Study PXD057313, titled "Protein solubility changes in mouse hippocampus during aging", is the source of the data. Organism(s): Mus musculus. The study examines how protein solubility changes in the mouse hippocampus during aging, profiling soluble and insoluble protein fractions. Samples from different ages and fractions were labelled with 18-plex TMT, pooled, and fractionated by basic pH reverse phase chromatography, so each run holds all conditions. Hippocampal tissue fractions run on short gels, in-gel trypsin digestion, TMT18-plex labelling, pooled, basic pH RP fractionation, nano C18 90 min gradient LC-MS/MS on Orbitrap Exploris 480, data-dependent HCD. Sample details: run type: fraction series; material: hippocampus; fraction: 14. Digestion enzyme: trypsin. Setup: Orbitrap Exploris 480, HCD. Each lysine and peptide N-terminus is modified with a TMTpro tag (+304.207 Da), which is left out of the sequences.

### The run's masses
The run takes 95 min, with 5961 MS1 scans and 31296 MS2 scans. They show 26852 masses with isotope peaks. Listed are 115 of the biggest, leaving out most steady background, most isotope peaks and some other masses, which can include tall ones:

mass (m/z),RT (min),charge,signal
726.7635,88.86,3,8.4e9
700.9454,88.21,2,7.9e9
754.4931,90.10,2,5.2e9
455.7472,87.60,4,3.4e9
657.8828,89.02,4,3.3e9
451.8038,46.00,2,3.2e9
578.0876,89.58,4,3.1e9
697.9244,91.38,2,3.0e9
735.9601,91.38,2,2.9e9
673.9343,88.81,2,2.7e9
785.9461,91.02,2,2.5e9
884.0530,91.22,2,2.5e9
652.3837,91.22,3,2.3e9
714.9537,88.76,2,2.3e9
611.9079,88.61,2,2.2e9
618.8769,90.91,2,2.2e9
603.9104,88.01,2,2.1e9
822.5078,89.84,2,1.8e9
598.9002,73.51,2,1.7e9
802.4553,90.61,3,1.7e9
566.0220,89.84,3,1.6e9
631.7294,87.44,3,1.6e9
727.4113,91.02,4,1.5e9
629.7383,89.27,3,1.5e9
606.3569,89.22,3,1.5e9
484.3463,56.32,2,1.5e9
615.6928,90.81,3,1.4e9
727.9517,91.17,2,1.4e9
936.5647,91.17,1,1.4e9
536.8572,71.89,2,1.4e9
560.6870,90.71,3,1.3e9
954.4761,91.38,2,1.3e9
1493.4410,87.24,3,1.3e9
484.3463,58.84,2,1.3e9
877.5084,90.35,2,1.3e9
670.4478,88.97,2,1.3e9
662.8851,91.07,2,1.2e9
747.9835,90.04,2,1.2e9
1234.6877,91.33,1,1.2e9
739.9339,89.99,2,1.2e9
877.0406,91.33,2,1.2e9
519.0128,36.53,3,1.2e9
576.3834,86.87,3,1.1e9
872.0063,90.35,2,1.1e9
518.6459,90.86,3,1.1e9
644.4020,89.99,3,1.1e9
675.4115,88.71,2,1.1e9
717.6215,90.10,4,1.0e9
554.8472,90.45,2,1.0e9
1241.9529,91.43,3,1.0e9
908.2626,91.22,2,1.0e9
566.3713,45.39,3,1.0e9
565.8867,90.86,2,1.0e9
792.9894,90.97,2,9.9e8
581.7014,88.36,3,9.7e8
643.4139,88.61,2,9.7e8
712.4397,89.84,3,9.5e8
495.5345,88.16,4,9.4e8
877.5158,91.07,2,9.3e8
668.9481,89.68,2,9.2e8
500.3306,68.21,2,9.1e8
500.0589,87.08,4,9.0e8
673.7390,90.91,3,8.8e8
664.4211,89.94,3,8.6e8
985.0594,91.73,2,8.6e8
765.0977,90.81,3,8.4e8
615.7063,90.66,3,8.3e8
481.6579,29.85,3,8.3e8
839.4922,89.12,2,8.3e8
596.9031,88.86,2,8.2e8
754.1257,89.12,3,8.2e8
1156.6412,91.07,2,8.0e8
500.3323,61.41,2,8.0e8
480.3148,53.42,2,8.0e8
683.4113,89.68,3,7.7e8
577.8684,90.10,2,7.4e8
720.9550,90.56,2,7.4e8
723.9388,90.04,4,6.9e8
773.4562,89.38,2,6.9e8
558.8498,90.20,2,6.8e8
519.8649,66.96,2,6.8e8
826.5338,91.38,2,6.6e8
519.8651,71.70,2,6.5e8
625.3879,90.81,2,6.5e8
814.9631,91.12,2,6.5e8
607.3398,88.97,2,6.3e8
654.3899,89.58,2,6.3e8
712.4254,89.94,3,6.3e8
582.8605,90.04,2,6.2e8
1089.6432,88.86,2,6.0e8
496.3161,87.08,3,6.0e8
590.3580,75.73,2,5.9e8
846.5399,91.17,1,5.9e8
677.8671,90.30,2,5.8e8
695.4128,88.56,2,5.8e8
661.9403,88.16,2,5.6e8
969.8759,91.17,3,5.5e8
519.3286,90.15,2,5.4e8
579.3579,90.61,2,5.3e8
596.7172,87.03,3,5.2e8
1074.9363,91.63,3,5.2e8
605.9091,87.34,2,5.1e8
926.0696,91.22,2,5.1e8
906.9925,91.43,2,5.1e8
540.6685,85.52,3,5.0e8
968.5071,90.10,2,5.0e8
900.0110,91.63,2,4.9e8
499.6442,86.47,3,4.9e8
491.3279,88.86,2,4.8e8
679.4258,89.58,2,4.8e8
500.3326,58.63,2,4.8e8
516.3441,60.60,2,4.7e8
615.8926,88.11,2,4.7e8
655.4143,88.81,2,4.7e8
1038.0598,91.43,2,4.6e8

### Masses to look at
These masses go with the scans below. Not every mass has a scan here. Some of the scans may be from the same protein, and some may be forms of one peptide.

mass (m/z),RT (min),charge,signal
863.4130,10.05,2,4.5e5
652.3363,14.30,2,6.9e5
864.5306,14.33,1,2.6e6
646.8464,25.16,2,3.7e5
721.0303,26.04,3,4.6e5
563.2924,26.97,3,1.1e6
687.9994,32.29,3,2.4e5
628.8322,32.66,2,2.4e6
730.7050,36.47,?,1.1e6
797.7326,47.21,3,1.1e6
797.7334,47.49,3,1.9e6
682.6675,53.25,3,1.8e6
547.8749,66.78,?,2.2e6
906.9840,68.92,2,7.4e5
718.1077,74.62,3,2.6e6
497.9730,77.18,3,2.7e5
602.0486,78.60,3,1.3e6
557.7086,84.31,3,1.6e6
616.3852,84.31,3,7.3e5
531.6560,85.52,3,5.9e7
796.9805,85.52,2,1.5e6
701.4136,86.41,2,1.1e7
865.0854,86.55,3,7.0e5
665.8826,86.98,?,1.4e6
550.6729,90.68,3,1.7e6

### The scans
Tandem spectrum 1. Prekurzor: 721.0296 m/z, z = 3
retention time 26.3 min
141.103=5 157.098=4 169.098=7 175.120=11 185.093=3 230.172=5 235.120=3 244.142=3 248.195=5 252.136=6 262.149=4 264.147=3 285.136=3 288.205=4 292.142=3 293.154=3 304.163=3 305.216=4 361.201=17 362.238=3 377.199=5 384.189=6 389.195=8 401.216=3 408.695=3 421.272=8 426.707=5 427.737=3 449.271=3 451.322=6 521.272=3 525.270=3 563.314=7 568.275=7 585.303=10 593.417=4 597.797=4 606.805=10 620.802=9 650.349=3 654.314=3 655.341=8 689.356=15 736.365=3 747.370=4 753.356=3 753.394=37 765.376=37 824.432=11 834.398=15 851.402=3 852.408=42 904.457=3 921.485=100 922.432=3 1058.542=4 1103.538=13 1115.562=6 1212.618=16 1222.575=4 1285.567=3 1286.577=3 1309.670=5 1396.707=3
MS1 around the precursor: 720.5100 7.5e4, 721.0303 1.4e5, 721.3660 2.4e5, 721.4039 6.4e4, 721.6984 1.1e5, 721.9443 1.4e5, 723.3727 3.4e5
Putative peptide: GSNSDSPPGHPAPAPSPER 99%
From: Ankyrin repeat domain-containing protein 63 (Ankrd63, A2ARS0)
Assignments: 175.120 is y1 | 304.163 is y2 | 401.216 is y3 | 585.303 is y5 | 293.154 is y5^2 | 753.394 is y7 | 377.199 is y7^2 | 824.432 is y8 | 921.485 is y9 | 1058.542 is y10 | 1115.562 is y11 | 1212.618 is y12 | 1309.670 is y13 | 655.341 is y13^2 | 1396.707 is y14 | 362.238 is b1 | 449.271 is b2 | 563.314 is b3 | 650.349 is b4 | 765.376 is b5 | 852.408 is b6 | 1103.538 is b9 | 620.802 is b10^2 | 384.189 is y3-NH3 | 568.275 is y5-NH3 | 736.365 is y7-NH3 | 904.457 is y9-NH3 | 747.370 is b5-H2O | 834.398 is b6-H2O | 1222.575 is b10-H2O | 421.272 is a2 | 141.103 is PA-CO internal | 157.098 is SP-CO internal | 169.098 is PA internal | 185.093 is SP internal | 235.120 is HP internal | 252.136 is PPG internal | 292.142 is PGH internal | 389.195 is PPGH internal | 521.272 is PAPAPS internal | 305.216 is cleaved tag

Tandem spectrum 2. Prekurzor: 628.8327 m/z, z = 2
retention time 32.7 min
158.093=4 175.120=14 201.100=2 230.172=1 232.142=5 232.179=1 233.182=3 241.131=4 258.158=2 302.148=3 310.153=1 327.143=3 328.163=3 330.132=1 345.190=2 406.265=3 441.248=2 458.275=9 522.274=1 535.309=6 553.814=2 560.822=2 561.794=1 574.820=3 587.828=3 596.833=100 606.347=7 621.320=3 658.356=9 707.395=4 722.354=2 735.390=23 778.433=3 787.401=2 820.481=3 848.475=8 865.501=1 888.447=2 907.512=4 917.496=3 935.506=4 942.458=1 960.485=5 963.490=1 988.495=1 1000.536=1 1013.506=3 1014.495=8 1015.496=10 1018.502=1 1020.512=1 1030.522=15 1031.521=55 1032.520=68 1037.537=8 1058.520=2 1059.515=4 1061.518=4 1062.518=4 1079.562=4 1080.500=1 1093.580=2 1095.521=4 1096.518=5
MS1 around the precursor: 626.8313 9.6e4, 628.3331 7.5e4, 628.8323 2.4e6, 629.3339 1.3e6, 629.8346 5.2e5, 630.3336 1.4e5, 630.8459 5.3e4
Putative peptide: TEAELSM(ox)R 99%
From: a variant or close relative of SRC kinase signaling inhibitor 1 (Srcin1, Q9QWI6)
Assignments: 175.120 is y1 | 522.274 is y4 | 722.354 is y6 | 406.265 is b1 | 535.309 is b2 | 606.347 is b3 | 735.390 is b4 | 848.475 is b5 | 935.506 is b6 | 158.093 is y1-NH3 | 258.158 is y2-CH4SO | 345.190 is y3-CH4SO | 458.275 is y4-CH4SO | 658.356 is y6-CH4SO | 787.401 is y7-CH4SO | 917.496 is b6-H2O | 707.395 is a4 | 820.481 is a5 | 907.512 is a6 | 596.833 is precursor-CH4SO^2

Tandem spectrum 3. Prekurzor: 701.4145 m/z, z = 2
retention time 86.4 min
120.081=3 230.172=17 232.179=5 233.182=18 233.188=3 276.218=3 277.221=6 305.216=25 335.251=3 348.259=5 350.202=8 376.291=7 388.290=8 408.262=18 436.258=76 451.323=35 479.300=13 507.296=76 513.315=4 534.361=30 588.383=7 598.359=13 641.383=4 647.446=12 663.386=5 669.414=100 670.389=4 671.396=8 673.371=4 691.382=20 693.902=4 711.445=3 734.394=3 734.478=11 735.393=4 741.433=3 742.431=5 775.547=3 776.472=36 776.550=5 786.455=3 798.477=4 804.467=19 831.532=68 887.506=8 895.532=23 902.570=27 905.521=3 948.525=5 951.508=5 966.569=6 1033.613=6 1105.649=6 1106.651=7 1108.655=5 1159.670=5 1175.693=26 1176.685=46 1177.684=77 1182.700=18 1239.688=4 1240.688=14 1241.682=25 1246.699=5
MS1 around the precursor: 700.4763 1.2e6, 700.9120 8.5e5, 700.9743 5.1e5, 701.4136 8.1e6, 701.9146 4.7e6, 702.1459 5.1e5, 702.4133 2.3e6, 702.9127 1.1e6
Putative peptide: MAPSIM(ox)K 99%
From: Syntenin-1 (Sdcbp, O08992)
Assignments: 451.323 is y1 | 598.359 is y2 | 711.445 is y3 | 798.477 is y4 | 895.532 is y5 | 966.569 is y6 | 436.258 is b1 | 507.296 is b2 | 691.382 is b4 | 804.467 is b5 | 951.508 is b6 | 534.361 is y2-CH4SO | 647.446 is y3-CH4SO | 734.478 is y4-CH4SO | 831.532 is y5-CH4SO | 902.570 is y6-CH4SO | 673.371 is b4-H2O | 786.455 is b5-H2O | 887.506 is b6-CH4SO | 408.262 is a1 | 479.300 is a2 | 663.386 is a4 | 776.472 is a5 | 669.414 is precursor-CH4SO^2 | 305.216 is cleaved tag

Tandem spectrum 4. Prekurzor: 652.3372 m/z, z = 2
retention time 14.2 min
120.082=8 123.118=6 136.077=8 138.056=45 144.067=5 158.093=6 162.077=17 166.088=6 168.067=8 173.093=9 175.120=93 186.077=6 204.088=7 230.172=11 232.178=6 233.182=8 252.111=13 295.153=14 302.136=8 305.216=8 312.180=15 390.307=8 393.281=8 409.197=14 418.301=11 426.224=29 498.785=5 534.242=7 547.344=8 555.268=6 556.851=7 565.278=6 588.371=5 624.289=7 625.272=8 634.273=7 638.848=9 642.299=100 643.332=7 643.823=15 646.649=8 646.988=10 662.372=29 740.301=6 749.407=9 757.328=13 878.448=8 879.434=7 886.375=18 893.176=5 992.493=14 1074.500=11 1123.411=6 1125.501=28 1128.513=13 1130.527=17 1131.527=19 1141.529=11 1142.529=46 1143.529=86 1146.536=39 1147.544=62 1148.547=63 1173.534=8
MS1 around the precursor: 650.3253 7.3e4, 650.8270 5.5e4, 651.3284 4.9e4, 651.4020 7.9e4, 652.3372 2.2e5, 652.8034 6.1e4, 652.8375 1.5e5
Putative peptide: LEDSENHR 99%
From: Rho guanine nucleotide exchange factor 7 (Arhgef7, Q9ES28)
Assignments: 175.120 is y1 | 312.180 is y2 | 426.224 is y3 | 555.268 is y4 | 642.299 is y5 | 757.328 is y6 | 886.375 is y7 | 418.301 is b1 | 547.344 is b2 | 662.372 is b3 | 749.407 is b4 | 878.448 is b5 | 992.493 is b6 | 565.278 is b7^2 | 158.093 is y1-NH3 | 295.153 is y2-NH3 | 409.197 is y3-NH3 | 624.289 is y5-H2O | 625.272 is y5-NH3 | 740.301 is y6-NH3 | 390.307 is a1 | 643.332 is precursor-H2O^2 | 643.823 is precursor-NH3^2 | 252.111 is NH internal | 305.216 is cleaved tag

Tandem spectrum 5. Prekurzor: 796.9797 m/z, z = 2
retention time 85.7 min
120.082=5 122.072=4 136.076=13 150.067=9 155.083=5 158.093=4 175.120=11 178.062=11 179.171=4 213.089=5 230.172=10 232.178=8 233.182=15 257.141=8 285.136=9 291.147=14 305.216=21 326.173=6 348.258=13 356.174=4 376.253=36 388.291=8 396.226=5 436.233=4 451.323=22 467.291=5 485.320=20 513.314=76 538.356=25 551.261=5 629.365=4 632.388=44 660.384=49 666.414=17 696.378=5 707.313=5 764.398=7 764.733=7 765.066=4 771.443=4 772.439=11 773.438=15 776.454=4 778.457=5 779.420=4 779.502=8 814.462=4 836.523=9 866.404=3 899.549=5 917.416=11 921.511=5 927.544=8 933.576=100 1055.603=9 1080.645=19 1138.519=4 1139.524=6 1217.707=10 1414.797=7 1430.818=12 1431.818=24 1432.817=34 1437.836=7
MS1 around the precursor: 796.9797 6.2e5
Putative peptide: AHFPGLQSK 99%
From: SRC kinase signaling inhibitor 1 (Srcin1, Q9QWI6)
Assignments: 451.323 is y1 | 538.356 is y2 | 666.414 is y3 | 779.502 is y4 | 836.523 is y5 | 933.576 is y6 | 467.291 is y6^2 | 1080.645 is y7 | 1217.707 is y8 | 376.253 is b1 | 513.314 is b2 | 660.384 is b3 | 814.462 is b5 | 927.544 is b6 | 1055.603 is b7 | 348.258 is a1 | 485.320 is a2 | 632.388 is a3 | 899.549 is a6 | 155.083 is PG internal | 257.141 is HF-CO internal | 285.136 is HF internal | 396.226 is PGLQ internal | 120.082 is imm(F) | 305.216 is cleaved tag

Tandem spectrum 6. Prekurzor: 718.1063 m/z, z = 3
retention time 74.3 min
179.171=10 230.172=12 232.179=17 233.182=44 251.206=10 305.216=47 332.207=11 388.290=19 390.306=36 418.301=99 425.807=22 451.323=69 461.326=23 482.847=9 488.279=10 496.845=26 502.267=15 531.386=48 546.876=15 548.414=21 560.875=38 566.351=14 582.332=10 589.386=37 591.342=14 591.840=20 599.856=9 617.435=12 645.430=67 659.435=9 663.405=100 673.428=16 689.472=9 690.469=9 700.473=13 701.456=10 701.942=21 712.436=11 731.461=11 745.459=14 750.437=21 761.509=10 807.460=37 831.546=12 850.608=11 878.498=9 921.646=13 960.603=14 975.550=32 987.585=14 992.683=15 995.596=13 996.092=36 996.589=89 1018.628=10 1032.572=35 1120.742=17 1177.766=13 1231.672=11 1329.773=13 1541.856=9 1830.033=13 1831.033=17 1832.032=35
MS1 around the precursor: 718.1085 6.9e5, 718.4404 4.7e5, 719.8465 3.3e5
Putative peptide: LKAAQGPAGSPDK 99%
From: SRC kinase signaling inhibitor 1 (Srcin1, Q9QWI6)
Assignments: 451.323 is y1 | 566.351 is y2 | 663.405 is y3 | 332.207 is y3^2 | 750.437 is y4 | 807.460 is y5 | 878.498 is y6 | 975.550 is y7 | 488.279 is y7^2 | 1032.572 is y8 | 1231.672 is y10 | 418.301 is b1 | 850.608 is b2 | 425.807 is b2^2 | 921.646 is b3 | 461.326 is b3^2 | 992.683 is b4 | 496.845 is b4^2 | 1120.742 is b5 | 560.875 is b5^2 | 1177.766 is b6 | 589.386 is b6^2 | 673.428 is b8^2 | 701.942 is b9^2 | 745.459 is b10^2 | 390.306 is a1 | 712.436 is precursor-NH3^3 | 305.216 is cleaved tag

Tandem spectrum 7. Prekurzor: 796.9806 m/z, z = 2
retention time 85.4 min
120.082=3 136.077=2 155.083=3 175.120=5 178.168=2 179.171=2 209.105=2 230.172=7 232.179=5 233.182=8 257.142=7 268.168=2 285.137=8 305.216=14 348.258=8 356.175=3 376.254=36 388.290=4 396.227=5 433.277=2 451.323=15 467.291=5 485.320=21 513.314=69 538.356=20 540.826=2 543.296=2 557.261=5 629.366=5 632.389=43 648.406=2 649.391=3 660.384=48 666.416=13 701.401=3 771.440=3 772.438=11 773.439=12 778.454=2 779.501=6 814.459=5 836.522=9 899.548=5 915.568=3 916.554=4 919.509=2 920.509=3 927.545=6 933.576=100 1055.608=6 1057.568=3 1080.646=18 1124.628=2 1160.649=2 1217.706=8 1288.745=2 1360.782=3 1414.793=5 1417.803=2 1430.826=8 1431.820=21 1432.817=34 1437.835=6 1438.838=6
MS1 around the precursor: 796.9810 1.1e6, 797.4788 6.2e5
Same precursor as scan 5 and at about the same time. Shared peaks include scan 5's y2, y3, y4, y5, y6, y6^2, y7 and y8.
Putative peptide: AHFPGLQSK 99%
From: SRC kinase signaling inhibitor 1 (Srcin1, Q9QWI6)
Assignments: 451.323 is y1 | 538.356 is y2 | 666.416 is y3 | 779.501 is y4 | 836.522 is y5 | 933.576 is y6 | 467.291 is y6^2 | 1080.646 is y7 | 540.826 is y7^2 | 1217.706 is y8 | 376.254 is b1 | 513.314 is b2 | 660.384 is b3 | 814.459 is b5 | 927.545 is b6 | 1055.608 is b7 | 648.406 is y3-H2O | 649.391 is y3-NH3 | 915.568 is y6-H2O | 916.554 is y6-NH3 | 1124.628 is b8-H2O | 348.258 is a1 | 485.320 is a2 | 632.389 is a3 | 899.548 is a6 | 155.083 is PG internal | 257.142 is HF-CO internal | 268.168 is PGL internal | 285.137 is HF internal | 396.227 is PGLQ internal | 120.082 is imm(F) | 305.216 is cleaved tag

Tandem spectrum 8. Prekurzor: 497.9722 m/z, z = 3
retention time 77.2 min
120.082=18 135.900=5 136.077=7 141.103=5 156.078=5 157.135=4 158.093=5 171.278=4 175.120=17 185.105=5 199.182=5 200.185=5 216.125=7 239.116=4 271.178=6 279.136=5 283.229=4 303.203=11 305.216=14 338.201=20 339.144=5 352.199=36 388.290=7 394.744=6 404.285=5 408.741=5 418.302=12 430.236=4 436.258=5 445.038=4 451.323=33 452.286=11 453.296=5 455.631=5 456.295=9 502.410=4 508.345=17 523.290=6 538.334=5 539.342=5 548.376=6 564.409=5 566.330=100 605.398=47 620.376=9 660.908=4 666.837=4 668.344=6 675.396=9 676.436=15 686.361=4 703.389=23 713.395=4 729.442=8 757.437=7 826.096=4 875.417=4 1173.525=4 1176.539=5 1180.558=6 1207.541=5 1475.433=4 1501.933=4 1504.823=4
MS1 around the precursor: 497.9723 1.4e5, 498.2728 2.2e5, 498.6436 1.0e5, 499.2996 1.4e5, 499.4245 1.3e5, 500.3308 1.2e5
Putative peptide: FNHLAPGK 99%
From: E3 ubiquitin-protein ligase HERC2 (Herc2, Q4U2R1)
Assignments: 451.323 is y1 | 508.345 is y2 | 605.398 is y3 | 303.203 is y3^2 | 676.436 is y4 | 452.286 is b1 | 566.330 is b2 | 703.389 is b3 | 352.199 is b3^2 | 408.741 is b4^2 | 686.361 is b3-NH3 | 538.334 is a2 | 675.396 is a3 | 120.082 is imm(F) | 305.216 is cleaved tag

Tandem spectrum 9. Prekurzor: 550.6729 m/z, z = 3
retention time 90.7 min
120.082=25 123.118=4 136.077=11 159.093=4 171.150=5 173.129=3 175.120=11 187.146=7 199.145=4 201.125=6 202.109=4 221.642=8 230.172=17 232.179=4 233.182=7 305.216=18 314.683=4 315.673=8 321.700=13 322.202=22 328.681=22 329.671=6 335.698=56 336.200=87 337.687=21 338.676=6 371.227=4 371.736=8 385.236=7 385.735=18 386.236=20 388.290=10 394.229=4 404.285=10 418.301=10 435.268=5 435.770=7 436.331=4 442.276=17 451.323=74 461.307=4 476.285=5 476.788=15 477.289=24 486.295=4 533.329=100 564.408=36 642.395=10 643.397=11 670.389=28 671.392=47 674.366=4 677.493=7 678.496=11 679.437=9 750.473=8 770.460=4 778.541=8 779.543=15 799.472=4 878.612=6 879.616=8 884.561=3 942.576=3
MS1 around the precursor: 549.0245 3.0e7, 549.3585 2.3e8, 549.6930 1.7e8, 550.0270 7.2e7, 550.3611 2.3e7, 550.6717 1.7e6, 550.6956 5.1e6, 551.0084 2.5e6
Putative peptide: HMTLLADLK 99%
From: 3',5'-cyclic-AMP phosphodiesterase 4A (Pde4a, O89084)
Assignments: 451.323 is y1 | 564.408 is y2 | 679.437 is y3 | 750.473 is y4 | 442.276 is b1 | 221.642 is b1^2 | 674.366 is b3 | 337.687 is b3^2 | 394.229 is b4^2 | 486.295 is b6^2 | 328.681 is b3-H2O^2 | 477.289 is b6-H2O^2 | 305.216 is cleaved tag

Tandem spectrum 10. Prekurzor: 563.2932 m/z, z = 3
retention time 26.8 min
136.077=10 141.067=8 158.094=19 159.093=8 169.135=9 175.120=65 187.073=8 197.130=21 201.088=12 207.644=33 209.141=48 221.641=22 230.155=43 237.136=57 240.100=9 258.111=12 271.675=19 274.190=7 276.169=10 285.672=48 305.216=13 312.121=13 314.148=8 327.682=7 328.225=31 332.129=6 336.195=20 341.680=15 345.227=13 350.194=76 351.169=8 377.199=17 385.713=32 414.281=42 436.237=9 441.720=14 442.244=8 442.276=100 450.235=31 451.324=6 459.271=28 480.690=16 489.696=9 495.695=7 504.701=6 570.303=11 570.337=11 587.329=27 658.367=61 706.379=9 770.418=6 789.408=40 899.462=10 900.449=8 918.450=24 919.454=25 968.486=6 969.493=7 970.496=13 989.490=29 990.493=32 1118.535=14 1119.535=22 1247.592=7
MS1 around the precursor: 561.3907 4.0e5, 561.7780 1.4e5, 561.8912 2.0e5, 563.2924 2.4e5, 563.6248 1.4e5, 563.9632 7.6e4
Putative peptide: HQEAEMAQNAVR 99%
From: Catenin beta-1 (Ctnnb1, Q02248)
Assignments: 175.120 is y1 | 274.190 is y2 | 345.227 is y3 | 459.271 is y4 | 587.329 is y5 | 658.367 is y6 | 789.408 is y7 | 918.450 is y8 | 989.490 is y9 | 1118.535 is y10 | 442.276 is b1 | 221.641 is b1^2 | 570.337 is b2 | 285.672 is b2^2 | 350.194 is b3^2 | 770.418 is b4 | 385.713 is b4^2 | 899.462 is b5 | 450.235 is b5^2 | 158.094 is y1-NH3 | 442.244 is y4-NH3 | 570.303 is y5-NH3 | 900.449 is y8-H2O | 341.680 is b3-NH3^2 | 377.199 is b4-NH3^2 | 441.720 is b5-NH3^2 | 414.281 is a1 | 201.088 is EA internal | 240.100 is QE-H2O internal | 258.111 is QE internal | 314.148 is AQN internal | 332.129 is AEM internal | 305.216 is cleaved tag | 919.454 is y8 M+1 | 990.493 is y9 M+1

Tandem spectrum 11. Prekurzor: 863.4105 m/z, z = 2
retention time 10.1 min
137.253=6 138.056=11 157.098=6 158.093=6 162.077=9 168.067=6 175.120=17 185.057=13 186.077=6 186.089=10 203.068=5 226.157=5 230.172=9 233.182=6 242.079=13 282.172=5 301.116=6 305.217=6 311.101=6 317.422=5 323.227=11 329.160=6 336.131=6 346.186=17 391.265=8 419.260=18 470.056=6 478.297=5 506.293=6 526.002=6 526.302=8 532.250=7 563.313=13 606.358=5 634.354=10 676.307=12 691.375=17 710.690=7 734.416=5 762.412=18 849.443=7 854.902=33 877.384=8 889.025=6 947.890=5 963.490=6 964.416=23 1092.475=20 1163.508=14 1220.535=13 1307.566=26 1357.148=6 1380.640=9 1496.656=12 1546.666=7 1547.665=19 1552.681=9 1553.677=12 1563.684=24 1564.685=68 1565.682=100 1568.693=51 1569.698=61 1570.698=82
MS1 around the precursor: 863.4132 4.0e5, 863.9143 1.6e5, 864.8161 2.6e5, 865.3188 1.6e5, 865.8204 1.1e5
Putative peptide: NSGAGASGGSGSGENGR 99%
From: Glutamate receptor 1 (Gria1, P23818)
Assignments: 175.120 is y1 | 346.186 is y3 | 532.250 is y5 | 676.307 is y7 | 877.384 is y10 | 964.416 is y11 | 1092.475 is y13 | 1163.508 is y14 | 1220.535 is y15 | 1307.566 is y16 | 419.260 is b1 | 506.293 is b2 | 563.313 is b3 | 634.354 is b4 | 691.375 is b5 | 762.412 is b6 | 849.443 is b7 | 963.490 is b9 | 1380.640 is b14 | 158.093 is y1-NH3 | 329.160 is y3-NH3 | 391.265 is a1 | 478.297 is a2 | 606.358 is a4 | 734.416 is a6 | 854.902 is precursor-NH3^2 | 186.089 is GAG internal | 301.116 is GEN internal | 305.217 is cleaved tag

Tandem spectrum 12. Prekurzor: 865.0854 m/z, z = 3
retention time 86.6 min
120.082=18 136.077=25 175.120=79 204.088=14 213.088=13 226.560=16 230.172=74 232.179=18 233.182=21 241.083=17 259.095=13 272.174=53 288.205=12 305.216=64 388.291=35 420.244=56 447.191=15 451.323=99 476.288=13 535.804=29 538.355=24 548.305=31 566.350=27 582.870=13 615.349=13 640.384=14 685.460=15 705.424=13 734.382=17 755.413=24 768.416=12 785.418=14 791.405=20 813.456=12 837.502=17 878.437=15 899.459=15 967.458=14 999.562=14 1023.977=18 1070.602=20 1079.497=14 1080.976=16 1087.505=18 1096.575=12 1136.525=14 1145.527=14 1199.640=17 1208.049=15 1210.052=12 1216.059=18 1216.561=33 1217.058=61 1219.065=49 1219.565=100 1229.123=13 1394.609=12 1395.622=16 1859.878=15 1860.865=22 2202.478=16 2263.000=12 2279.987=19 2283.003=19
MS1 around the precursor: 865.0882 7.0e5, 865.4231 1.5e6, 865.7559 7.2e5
Putative peptide: DQWGSEEEEEAGGYRDK 99%
From: Cdc42 effector protein 4 (Cdc42ep4, Q9JM96)
Assignments: 451.323 is y1 | 566.350 is y2 | 999.562 is y6 | 1070.602 is y7 | 535.804 is y7^2 | 1199.640 is y8 | 1859.878 is y14 | 1087.505 is y16^2 | 420.244 is b1 | 548.305 is b2 | 734.382 is b3 | 791.405 is b4 | 878.437 is b5 | 1136.525 is b7 | 1394.609 is b9 | 705.424 is y3-NH3 | 136.077 is imm(Y) | 305.216 is cleaved tag | 1395.622 is b9 M+1

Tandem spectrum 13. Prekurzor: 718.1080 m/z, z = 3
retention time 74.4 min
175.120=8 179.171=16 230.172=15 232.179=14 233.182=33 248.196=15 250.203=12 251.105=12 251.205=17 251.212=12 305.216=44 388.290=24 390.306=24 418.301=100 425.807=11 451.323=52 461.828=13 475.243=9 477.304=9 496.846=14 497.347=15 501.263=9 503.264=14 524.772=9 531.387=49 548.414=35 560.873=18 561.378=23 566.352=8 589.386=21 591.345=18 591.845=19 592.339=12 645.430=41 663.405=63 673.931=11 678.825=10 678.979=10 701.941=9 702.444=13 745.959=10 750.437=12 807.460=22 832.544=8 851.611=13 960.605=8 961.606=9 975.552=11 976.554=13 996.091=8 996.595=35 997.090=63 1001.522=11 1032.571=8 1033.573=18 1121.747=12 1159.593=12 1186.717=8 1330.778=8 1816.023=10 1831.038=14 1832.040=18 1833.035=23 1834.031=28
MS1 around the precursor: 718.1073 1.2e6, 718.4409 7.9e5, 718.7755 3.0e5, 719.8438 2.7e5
The same precursor as scan 6 and at about the same time. Shared peaks include that scan's b9^2, y1, y2, y3, y4, y5, y7 and y8.
Putative peptide: LKAAQGPAGSPDK 99%
From: SRC kinase signaling inhibitor 1 (Srcin1, Q9QWI6)
Assignments: 451.323 is y1 | 566.352 is y2 | 663.405 is y3 | 750.437 is y4 | 807.460 is y5 | 975.552 is y7 | 1032.571 is y8 | 418.301 is b1 | 425.807 is b2^2 | 496.846 is b4^2 | 560.873 is b5^2 | 589.386 is b6^2 | 701.941 is b9^2 | 390.306 is a1 | 305.216 is cleaved tag | 497.347 is b4^2 M+1 | 561.378 is b5^2 M+1 | 702.444 is b9^2 M+1 | 976.554 is y7 M+1

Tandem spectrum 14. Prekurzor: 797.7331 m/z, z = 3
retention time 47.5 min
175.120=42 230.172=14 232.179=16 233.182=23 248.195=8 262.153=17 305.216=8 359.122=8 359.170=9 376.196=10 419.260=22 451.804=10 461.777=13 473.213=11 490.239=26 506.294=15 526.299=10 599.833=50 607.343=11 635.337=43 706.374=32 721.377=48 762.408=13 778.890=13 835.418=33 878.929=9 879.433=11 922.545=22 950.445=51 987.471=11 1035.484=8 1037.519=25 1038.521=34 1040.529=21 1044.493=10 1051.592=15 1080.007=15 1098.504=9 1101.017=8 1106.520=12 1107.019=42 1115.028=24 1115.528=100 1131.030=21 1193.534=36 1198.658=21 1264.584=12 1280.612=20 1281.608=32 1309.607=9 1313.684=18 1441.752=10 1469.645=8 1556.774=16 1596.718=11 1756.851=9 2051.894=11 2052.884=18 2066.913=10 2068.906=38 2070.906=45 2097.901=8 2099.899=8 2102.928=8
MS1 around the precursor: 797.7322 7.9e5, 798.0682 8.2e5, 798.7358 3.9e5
Putative peptide: NSEAEDQDFEKNNSR 99%
From: Elongin-A (Eloa, Q8CB77)
Assignments: 175.120 is y1 | 262.153 is y2 | 376.196 is y3 | 490.239 is y4 | 922.545 is y5 | 461.777 is y5^2 | 1051.592 is y6 | 526.299 is y6^2 | 1198.658 is y7 | 599.833 is y7^2 | 1313.684 is y8 | 1441.752 is y9 | 721.377 is y9^2 | 1556.774 is y10 | 778.890 is y10^2 | 1756.851 is y12 | 878.929 is y12^2 | 419.260 is b1 | 506.294 is b2 | 635.337 is b3 | 706.374 is b4 | 835.418 is b5 | 950.445 is b6 | 1193.534 is b8 | 1469.645 is b10 | 359.170 is y3-NH3 | 473.213 is y4-NH3 | 607.343 is a3 | 359.122 is DQD internal | 305.216 is cleaved tag | 879.433 is y12^2 M+1

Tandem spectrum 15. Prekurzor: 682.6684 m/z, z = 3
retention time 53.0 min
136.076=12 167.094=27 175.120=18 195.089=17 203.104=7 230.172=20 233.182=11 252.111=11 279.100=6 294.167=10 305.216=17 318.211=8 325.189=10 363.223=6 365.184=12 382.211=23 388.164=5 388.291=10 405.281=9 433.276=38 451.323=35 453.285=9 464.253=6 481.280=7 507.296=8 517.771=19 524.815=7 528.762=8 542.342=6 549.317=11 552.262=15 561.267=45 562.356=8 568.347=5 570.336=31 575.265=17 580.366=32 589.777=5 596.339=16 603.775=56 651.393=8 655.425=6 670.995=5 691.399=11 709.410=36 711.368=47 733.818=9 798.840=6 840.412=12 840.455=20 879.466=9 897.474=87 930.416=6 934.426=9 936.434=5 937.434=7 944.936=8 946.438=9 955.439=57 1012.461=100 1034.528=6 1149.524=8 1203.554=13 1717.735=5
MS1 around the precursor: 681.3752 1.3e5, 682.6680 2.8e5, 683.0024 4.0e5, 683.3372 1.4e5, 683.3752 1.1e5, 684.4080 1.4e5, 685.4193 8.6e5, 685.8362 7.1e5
Putative peptide: QYDEDGHGMEEK 99%
From: Kinesin light chain 4 (Klc4, Q9DBS5)
Assignments: 451.323 is y1 | 580.366 is y2 | 709.410 is y3 | 840.455 is y4 | 897.474 is y5 | 1034.528 is y6 | 517.771 is y6^2 | 433.276 is b1 | 596.339 is b2 | 711.368 is b3 | 840.412 is b4 | 955.439 is b5 | 1012.461 is b6 | 1149.524 is b7 | 575.265 is b7^2 | 603.775 is b8^2 | 733.818 is b10^2 | 562.356 is y2-H2O | 691.399 is y3-H2O | 879.466 is y5-H2O | 937.434 is b5-H2O | 405.281 is a1 | 568.347 is a2 | 167.094 is GH-CO internal | 195.089 is GH internal | 252.111 is GHG internal | 279.100 is YD internal | 136.076 is imm(Y) | 305.216 is cleaved tag

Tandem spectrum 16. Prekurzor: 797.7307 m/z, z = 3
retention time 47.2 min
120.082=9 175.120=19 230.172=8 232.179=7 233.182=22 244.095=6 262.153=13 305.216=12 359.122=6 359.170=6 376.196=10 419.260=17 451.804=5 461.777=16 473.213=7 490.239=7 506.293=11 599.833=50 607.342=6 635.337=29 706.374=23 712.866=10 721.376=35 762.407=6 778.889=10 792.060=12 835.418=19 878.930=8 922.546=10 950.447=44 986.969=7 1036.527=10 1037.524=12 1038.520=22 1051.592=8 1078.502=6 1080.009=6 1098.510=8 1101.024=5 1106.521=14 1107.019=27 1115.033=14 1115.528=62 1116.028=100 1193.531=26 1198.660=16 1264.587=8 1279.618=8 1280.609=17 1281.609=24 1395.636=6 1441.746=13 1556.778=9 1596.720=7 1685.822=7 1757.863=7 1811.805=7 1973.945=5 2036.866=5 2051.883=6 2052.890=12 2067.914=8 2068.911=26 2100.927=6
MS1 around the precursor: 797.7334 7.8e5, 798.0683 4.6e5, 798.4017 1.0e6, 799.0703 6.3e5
The same precursor as scan 14 and at about the same time. Shared peaks include that scan's y6, y7, y7^2, y9, y9^2, y10, y10^2 and y12^2.
Putative peptide: NSEAEDQDFEKNNSR 99%
From: Elongin-A (Eloa, Q8CB77)
Assignments: 175.120 is y1 | 262.153 is y2 | 376.196 is y3 | 490.239 is y4 | 922.546 is y5 | 461.777 is y5^2 | 1051.592 is y6 | 1198.660 is y7 | 599.833 is y7^2 | 1441.746 is y9 | 721.376 is y9^2 | 1556.778 is y10 | 778.889 is y10^2 | 1685.822 is y11 | 878.930 is y12^2 | 986.969 is y14^2 | 419.260 is b1 | 506.293 is b2 | 635.337 is b3 | 706.374 is b4 | 835.418 is b5 | 950.447 is b6 | 1078.502 is b7 | 1193.531 is b8 | 359.170 is y3-NH3 | 473.213 is y4-NH3 | 712.866 is y9-NH3^2 | 607.342 is a3 | 792.060 is precursor-NH3^3 | 244.095 is DQ internal | 359.122 is DQD internal | 120.082 is imm(F) | 305.216 is cleaved tag

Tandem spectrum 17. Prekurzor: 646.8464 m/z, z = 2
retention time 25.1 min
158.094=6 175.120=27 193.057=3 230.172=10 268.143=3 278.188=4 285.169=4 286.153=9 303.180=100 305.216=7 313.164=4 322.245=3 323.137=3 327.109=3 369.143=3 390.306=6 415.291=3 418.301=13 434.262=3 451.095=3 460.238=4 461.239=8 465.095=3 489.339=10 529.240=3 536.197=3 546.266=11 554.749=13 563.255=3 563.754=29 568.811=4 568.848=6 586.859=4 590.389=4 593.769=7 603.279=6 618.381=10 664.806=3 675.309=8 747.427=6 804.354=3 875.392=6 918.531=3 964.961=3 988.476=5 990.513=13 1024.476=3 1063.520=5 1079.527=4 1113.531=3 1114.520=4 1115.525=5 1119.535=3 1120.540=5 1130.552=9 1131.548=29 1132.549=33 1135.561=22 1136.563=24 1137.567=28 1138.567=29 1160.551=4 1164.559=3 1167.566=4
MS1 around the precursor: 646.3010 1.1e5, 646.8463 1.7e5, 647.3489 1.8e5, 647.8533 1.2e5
Putative peptide: IAEEQDQR 99%
From: SUN domain-containing ossification factor (Suco, Q8C341)
Assignments: 175.120 is y1 | 303.180 is y2 | 546.266 is y4 | 675.309 is y5 | 804.354 is y6 | 875.392 is y7 | 418.301 is b1 | 489.339 is b2 | 618.381 is b3 | 747.427 is b4 | 990.513 is b6 | 158.094 is y1-NH3 | 285.169 is y2-H2O | 286.153 is y2-NH3 | 529.240 is y4-NH3 | 390.306 is a1 | 590.389 is a3 | 305.216 is cleaved tag

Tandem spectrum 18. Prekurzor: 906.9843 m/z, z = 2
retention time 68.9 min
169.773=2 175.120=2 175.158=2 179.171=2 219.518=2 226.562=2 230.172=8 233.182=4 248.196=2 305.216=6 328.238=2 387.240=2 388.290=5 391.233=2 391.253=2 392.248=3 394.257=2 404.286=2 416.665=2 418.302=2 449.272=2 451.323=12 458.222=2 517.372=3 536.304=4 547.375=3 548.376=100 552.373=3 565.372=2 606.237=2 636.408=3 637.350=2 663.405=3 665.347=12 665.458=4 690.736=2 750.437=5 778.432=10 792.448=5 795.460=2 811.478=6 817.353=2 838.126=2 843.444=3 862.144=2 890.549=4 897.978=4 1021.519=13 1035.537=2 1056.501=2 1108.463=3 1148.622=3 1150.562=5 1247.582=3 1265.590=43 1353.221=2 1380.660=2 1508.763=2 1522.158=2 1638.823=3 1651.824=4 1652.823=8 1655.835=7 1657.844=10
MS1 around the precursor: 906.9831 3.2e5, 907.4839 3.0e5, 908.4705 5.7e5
Putative peptide: SGSELQDEDPK 99%
From: Rho guanine nucleotide exchange factor 10 (Arhgef10, Q8C033)
Assignments: 451.323 is y1 | 548.376 is y2 | 663.405 is y3 | 792.448 is y4 | 1035.537 is y6 | 1148.622 is y7 | 392.248 is b1 | 449.272 is b2 | 536.304 is b3 | 665.347 is b4 | 778.432 is b5 | 1021.519 is b7 | 1150.562 is b8 | 1265.590 is b9 | 1247.582 is b9-H2O | 637.350 is a4 | 750.437 is a5 | 897.978 is precursor-H2O^2 | 305.216 is cleaved tag

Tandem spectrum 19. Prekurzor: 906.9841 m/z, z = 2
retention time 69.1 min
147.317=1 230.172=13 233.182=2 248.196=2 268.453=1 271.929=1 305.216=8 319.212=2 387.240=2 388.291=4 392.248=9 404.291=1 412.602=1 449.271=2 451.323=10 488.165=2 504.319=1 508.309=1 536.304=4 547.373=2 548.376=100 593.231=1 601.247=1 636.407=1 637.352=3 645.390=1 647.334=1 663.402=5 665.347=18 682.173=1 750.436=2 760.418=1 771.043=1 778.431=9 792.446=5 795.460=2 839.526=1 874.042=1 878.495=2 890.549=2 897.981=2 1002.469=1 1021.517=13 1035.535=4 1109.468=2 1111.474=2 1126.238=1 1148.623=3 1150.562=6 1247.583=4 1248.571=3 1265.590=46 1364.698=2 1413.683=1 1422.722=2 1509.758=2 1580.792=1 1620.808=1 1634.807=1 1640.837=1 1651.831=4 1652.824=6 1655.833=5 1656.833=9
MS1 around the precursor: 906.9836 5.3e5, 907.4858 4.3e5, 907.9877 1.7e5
Same precursor as scan 18 and at about the same time. Shared peaks include scan 18's b8, b9, y1, y2, y3, y4, y6 and y7.
Putative peptide: SGSELQDEDPK 99%
From: Rho guanine nucleotide exchange factor 10 (Arhgef10, Q8C033)
Assignments: 451.323 is y1 | 548.376 is y2 | 663.402 is y3 | 792.446 is y4 | 1035.535 is y6 | 1148.623 is y7 | 1364.698 is y9 | 392.248 is b1 | 449.271 is b2 | 536.304 is b3 | 665.347 is b4 | 778.431 is b5 | 1021.517 is b7 | 1150.562 is b8 | 1265.590 is b9 | 645.390 is y3-H2O | 647.334 is b4-H2O | 760.418 is b5-H2O | 1247.583 is b9-H2O | 1248.571 is b9-NH3 | 508.309 is a3 | 637.352 is a4 | 750.436 is a5 | 897.981 is precursor-H2O^2 | 488.165 is QDED internal | 305.216 is cleaved tag

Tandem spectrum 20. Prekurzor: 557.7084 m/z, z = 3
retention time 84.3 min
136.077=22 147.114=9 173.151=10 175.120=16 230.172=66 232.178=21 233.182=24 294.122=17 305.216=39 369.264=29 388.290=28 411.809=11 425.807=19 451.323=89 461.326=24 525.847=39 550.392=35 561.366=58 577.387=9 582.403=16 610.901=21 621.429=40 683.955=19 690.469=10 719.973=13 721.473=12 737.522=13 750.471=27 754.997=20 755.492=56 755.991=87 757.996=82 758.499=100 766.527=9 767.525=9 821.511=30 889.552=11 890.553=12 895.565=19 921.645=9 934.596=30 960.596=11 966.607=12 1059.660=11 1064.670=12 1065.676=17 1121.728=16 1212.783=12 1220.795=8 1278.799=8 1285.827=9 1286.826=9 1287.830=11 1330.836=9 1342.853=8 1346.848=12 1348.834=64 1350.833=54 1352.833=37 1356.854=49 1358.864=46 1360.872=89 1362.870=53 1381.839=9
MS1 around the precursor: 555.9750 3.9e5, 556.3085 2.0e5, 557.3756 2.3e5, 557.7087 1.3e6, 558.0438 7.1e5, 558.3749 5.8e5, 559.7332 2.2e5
Putative peptide: KLAEAVK 60% or KIAEAVK 35%
From: Nitric oxide synthase 1 (Nos1, Q9Z0J4) (or a close relative)
Assignments (first sequence): 451.323 is y1 | 550.392 is y2 | 621.429 is y3 | 750.471 is y4 | 821.511 is y5 | 934.596 is y6 | 737.522 is b1 | 369.264 is b1^2 | 425.807 is b2^2 | 921.645 is b3 | 461.326 is b3^2 | 525.847 is b4^2 | 1121.728 is b5 | 561.366 is b5^2 | 1220.795 is b6 | 610.901 is b6^2 | 305.216 is cleaved tag

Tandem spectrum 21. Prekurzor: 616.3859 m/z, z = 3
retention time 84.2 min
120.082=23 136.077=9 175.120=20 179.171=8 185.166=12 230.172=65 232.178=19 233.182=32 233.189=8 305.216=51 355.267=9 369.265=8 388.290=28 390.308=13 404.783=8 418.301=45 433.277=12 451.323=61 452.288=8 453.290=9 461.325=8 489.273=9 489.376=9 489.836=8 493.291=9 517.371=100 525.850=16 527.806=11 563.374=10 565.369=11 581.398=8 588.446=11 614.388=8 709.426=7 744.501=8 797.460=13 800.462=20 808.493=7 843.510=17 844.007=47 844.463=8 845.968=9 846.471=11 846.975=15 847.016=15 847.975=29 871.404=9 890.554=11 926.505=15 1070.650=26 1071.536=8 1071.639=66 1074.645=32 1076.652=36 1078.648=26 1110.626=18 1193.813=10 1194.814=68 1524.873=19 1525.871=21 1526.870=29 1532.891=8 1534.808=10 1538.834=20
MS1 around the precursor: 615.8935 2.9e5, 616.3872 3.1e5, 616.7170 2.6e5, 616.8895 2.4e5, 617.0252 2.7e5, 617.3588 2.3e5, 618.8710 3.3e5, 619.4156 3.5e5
Putative peptide: KALETMNK 90%
From: Myelin expression factor 2 (Myef2, Q8C854)
Assignments: 451.323 is y1 | 565.369 is y2 | 797.460 is y4 | 926.505 is y5 | 1110.626 is y7 | 369.265 is b1^2 | 404.783 is b2^2 | 461.325 is b3^2 | 525.850 is b4^2 | 305.216 is cleaved tag

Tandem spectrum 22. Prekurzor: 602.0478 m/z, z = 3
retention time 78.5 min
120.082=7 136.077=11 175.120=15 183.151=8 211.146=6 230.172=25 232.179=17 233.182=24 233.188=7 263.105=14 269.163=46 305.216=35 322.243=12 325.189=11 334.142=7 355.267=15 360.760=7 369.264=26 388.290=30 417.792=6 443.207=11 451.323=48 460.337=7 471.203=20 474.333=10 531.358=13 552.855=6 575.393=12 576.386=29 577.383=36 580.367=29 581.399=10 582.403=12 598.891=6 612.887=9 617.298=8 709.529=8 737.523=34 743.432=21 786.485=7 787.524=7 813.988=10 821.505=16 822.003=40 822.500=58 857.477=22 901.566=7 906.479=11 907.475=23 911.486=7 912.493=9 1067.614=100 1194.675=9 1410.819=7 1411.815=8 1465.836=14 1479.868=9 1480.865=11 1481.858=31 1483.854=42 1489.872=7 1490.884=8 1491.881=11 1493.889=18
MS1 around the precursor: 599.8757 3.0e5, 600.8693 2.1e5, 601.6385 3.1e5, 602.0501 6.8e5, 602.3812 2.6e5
Putative peptide: KPLNYEK 99%
From: Cadherin 18 (Cdh18, E9Q9Q6)
Assignments: 451.323 is y1 | 580.367 is y2 | 743.432 is y3 | 857.477 is y4 | 1067.614 is y6 | 737.523 is b1 | 369.264 is b1^2 | 417.792 is b2^2 | 474.333 is b3^2 | 531.358 is b4^2 | 612.887 is b5^2 | 709.529 is a1 | 325.189 is PLN internal | 617.298 is PLNYE internal | 136.077 is imm(Y) | 305.216 is cleaved tag

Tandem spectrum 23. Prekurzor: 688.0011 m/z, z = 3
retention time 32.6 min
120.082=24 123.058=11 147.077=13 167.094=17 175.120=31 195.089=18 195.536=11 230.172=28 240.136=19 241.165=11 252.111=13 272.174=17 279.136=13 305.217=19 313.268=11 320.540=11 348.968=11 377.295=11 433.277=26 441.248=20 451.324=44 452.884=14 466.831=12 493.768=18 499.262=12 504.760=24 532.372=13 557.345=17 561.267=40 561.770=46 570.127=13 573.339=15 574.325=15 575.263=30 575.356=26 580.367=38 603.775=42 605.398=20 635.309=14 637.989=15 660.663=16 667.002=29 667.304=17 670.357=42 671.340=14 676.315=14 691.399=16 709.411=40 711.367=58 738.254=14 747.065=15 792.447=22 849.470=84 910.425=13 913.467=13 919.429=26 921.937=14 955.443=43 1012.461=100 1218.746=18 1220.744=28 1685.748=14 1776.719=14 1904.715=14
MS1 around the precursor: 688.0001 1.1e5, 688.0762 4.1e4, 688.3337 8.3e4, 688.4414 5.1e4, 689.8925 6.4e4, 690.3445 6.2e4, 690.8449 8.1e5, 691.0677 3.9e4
Compared with scan 15, this peptide measures about 16.00 Da heavier. The peaks in common include that scan's b3, b5, b6, b7^2, b8^2, y1, y2 and y3. Moved by the same mass: scan 15's y5 to 913.467.
Putative peptide: QYDEDGHGM(ox)EEK 99%
From: Kinesin light chain 4 (Klc4, Q9DBS5)
Assignments: 451.324 is y1 | 580.367 is y2 | 709.411 is y3 | 913.467 is y5 | 676.315 is y9^2 | 433.277 is b1 | 711.367 is b3 | 955.443 is b5 | 1012.461 is b6 | 575.263 is b7^2 | 603.775 is b8^2 | 691.399 is y3-H2O | 792.447 is y4-CH4SO | 849.470 is y5-CH4SO | 667.304 is y9-H2O^2 | 252.111 is GHG internal | 305.217 is cleaved tag

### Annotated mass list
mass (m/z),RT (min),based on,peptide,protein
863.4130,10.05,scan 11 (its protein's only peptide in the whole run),NSGAGASGGSGSGENGR,Gria1 (rests on one peptide)
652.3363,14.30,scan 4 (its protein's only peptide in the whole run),LEDSENHR,Arhgef7 (rests on one peptide)
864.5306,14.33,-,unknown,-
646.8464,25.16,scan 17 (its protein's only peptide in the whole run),IAEEQDQR,Suco (rests on one peptide)
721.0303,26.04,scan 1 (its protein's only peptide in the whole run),GSNSDSPPGHPAPAPSPER,Ankrd63 (rests on one peptide)
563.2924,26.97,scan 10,HQEAEMAQNAVR,Ctnnb1
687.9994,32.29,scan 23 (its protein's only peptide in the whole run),QYDEDGHGM(ox)EEK,Klc4 (rests on one peptide)
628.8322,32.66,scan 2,TEAELSM(ox)R,a variant or close relative of Srcin1
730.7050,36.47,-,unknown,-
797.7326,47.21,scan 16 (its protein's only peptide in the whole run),NSEAEDQDFEKNNSR,Eloa (rests on one peptide)
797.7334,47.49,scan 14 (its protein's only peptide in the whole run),NSEAEDQDFEKNNSR,Eloa (rests on one peptide)
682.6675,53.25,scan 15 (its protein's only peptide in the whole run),QYDEDGHGMEEK,Klc4 (rests on one peptide)
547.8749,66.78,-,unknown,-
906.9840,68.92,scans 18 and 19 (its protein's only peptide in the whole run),SGSELQDEDPK,Arhgef10 (rests on one peptide)
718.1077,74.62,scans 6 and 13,LKAAQGPAGSPDK,Srcin1
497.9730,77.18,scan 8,FNHLAPGK,Herc2
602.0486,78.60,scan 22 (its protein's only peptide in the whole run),KPLNYEK,Cdh18 (rests on one peptide)
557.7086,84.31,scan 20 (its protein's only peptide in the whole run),KLAEAVK (I or L uncertain),Nos1 (or a close relative) (rests on one peptide)
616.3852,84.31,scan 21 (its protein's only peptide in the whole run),KALETMNK,Myef2 (rests on one peptide)
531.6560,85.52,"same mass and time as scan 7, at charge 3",AHFPGLQSK,Srcin1
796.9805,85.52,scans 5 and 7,AHFPGLQSK,Srcin1
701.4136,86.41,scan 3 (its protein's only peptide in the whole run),MAPSIM(ox)K,Sdcbp (rests on one peptide)
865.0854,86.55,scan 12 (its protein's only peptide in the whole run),DQWGSEEEEEAGGYRDK,Cdc42ep4 (rests on one peptide)
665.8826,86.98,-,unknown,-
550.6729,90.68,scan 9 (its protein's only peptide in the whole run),HMTLLADLK,Pde4a (rests on one peptide)

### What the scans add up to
- Scans 2, 5, 6, 7 and 13: 3 peptides of SRC kinase signaling inhibitor 1 (Srcin1, Q9QWI6) or of its close relatives.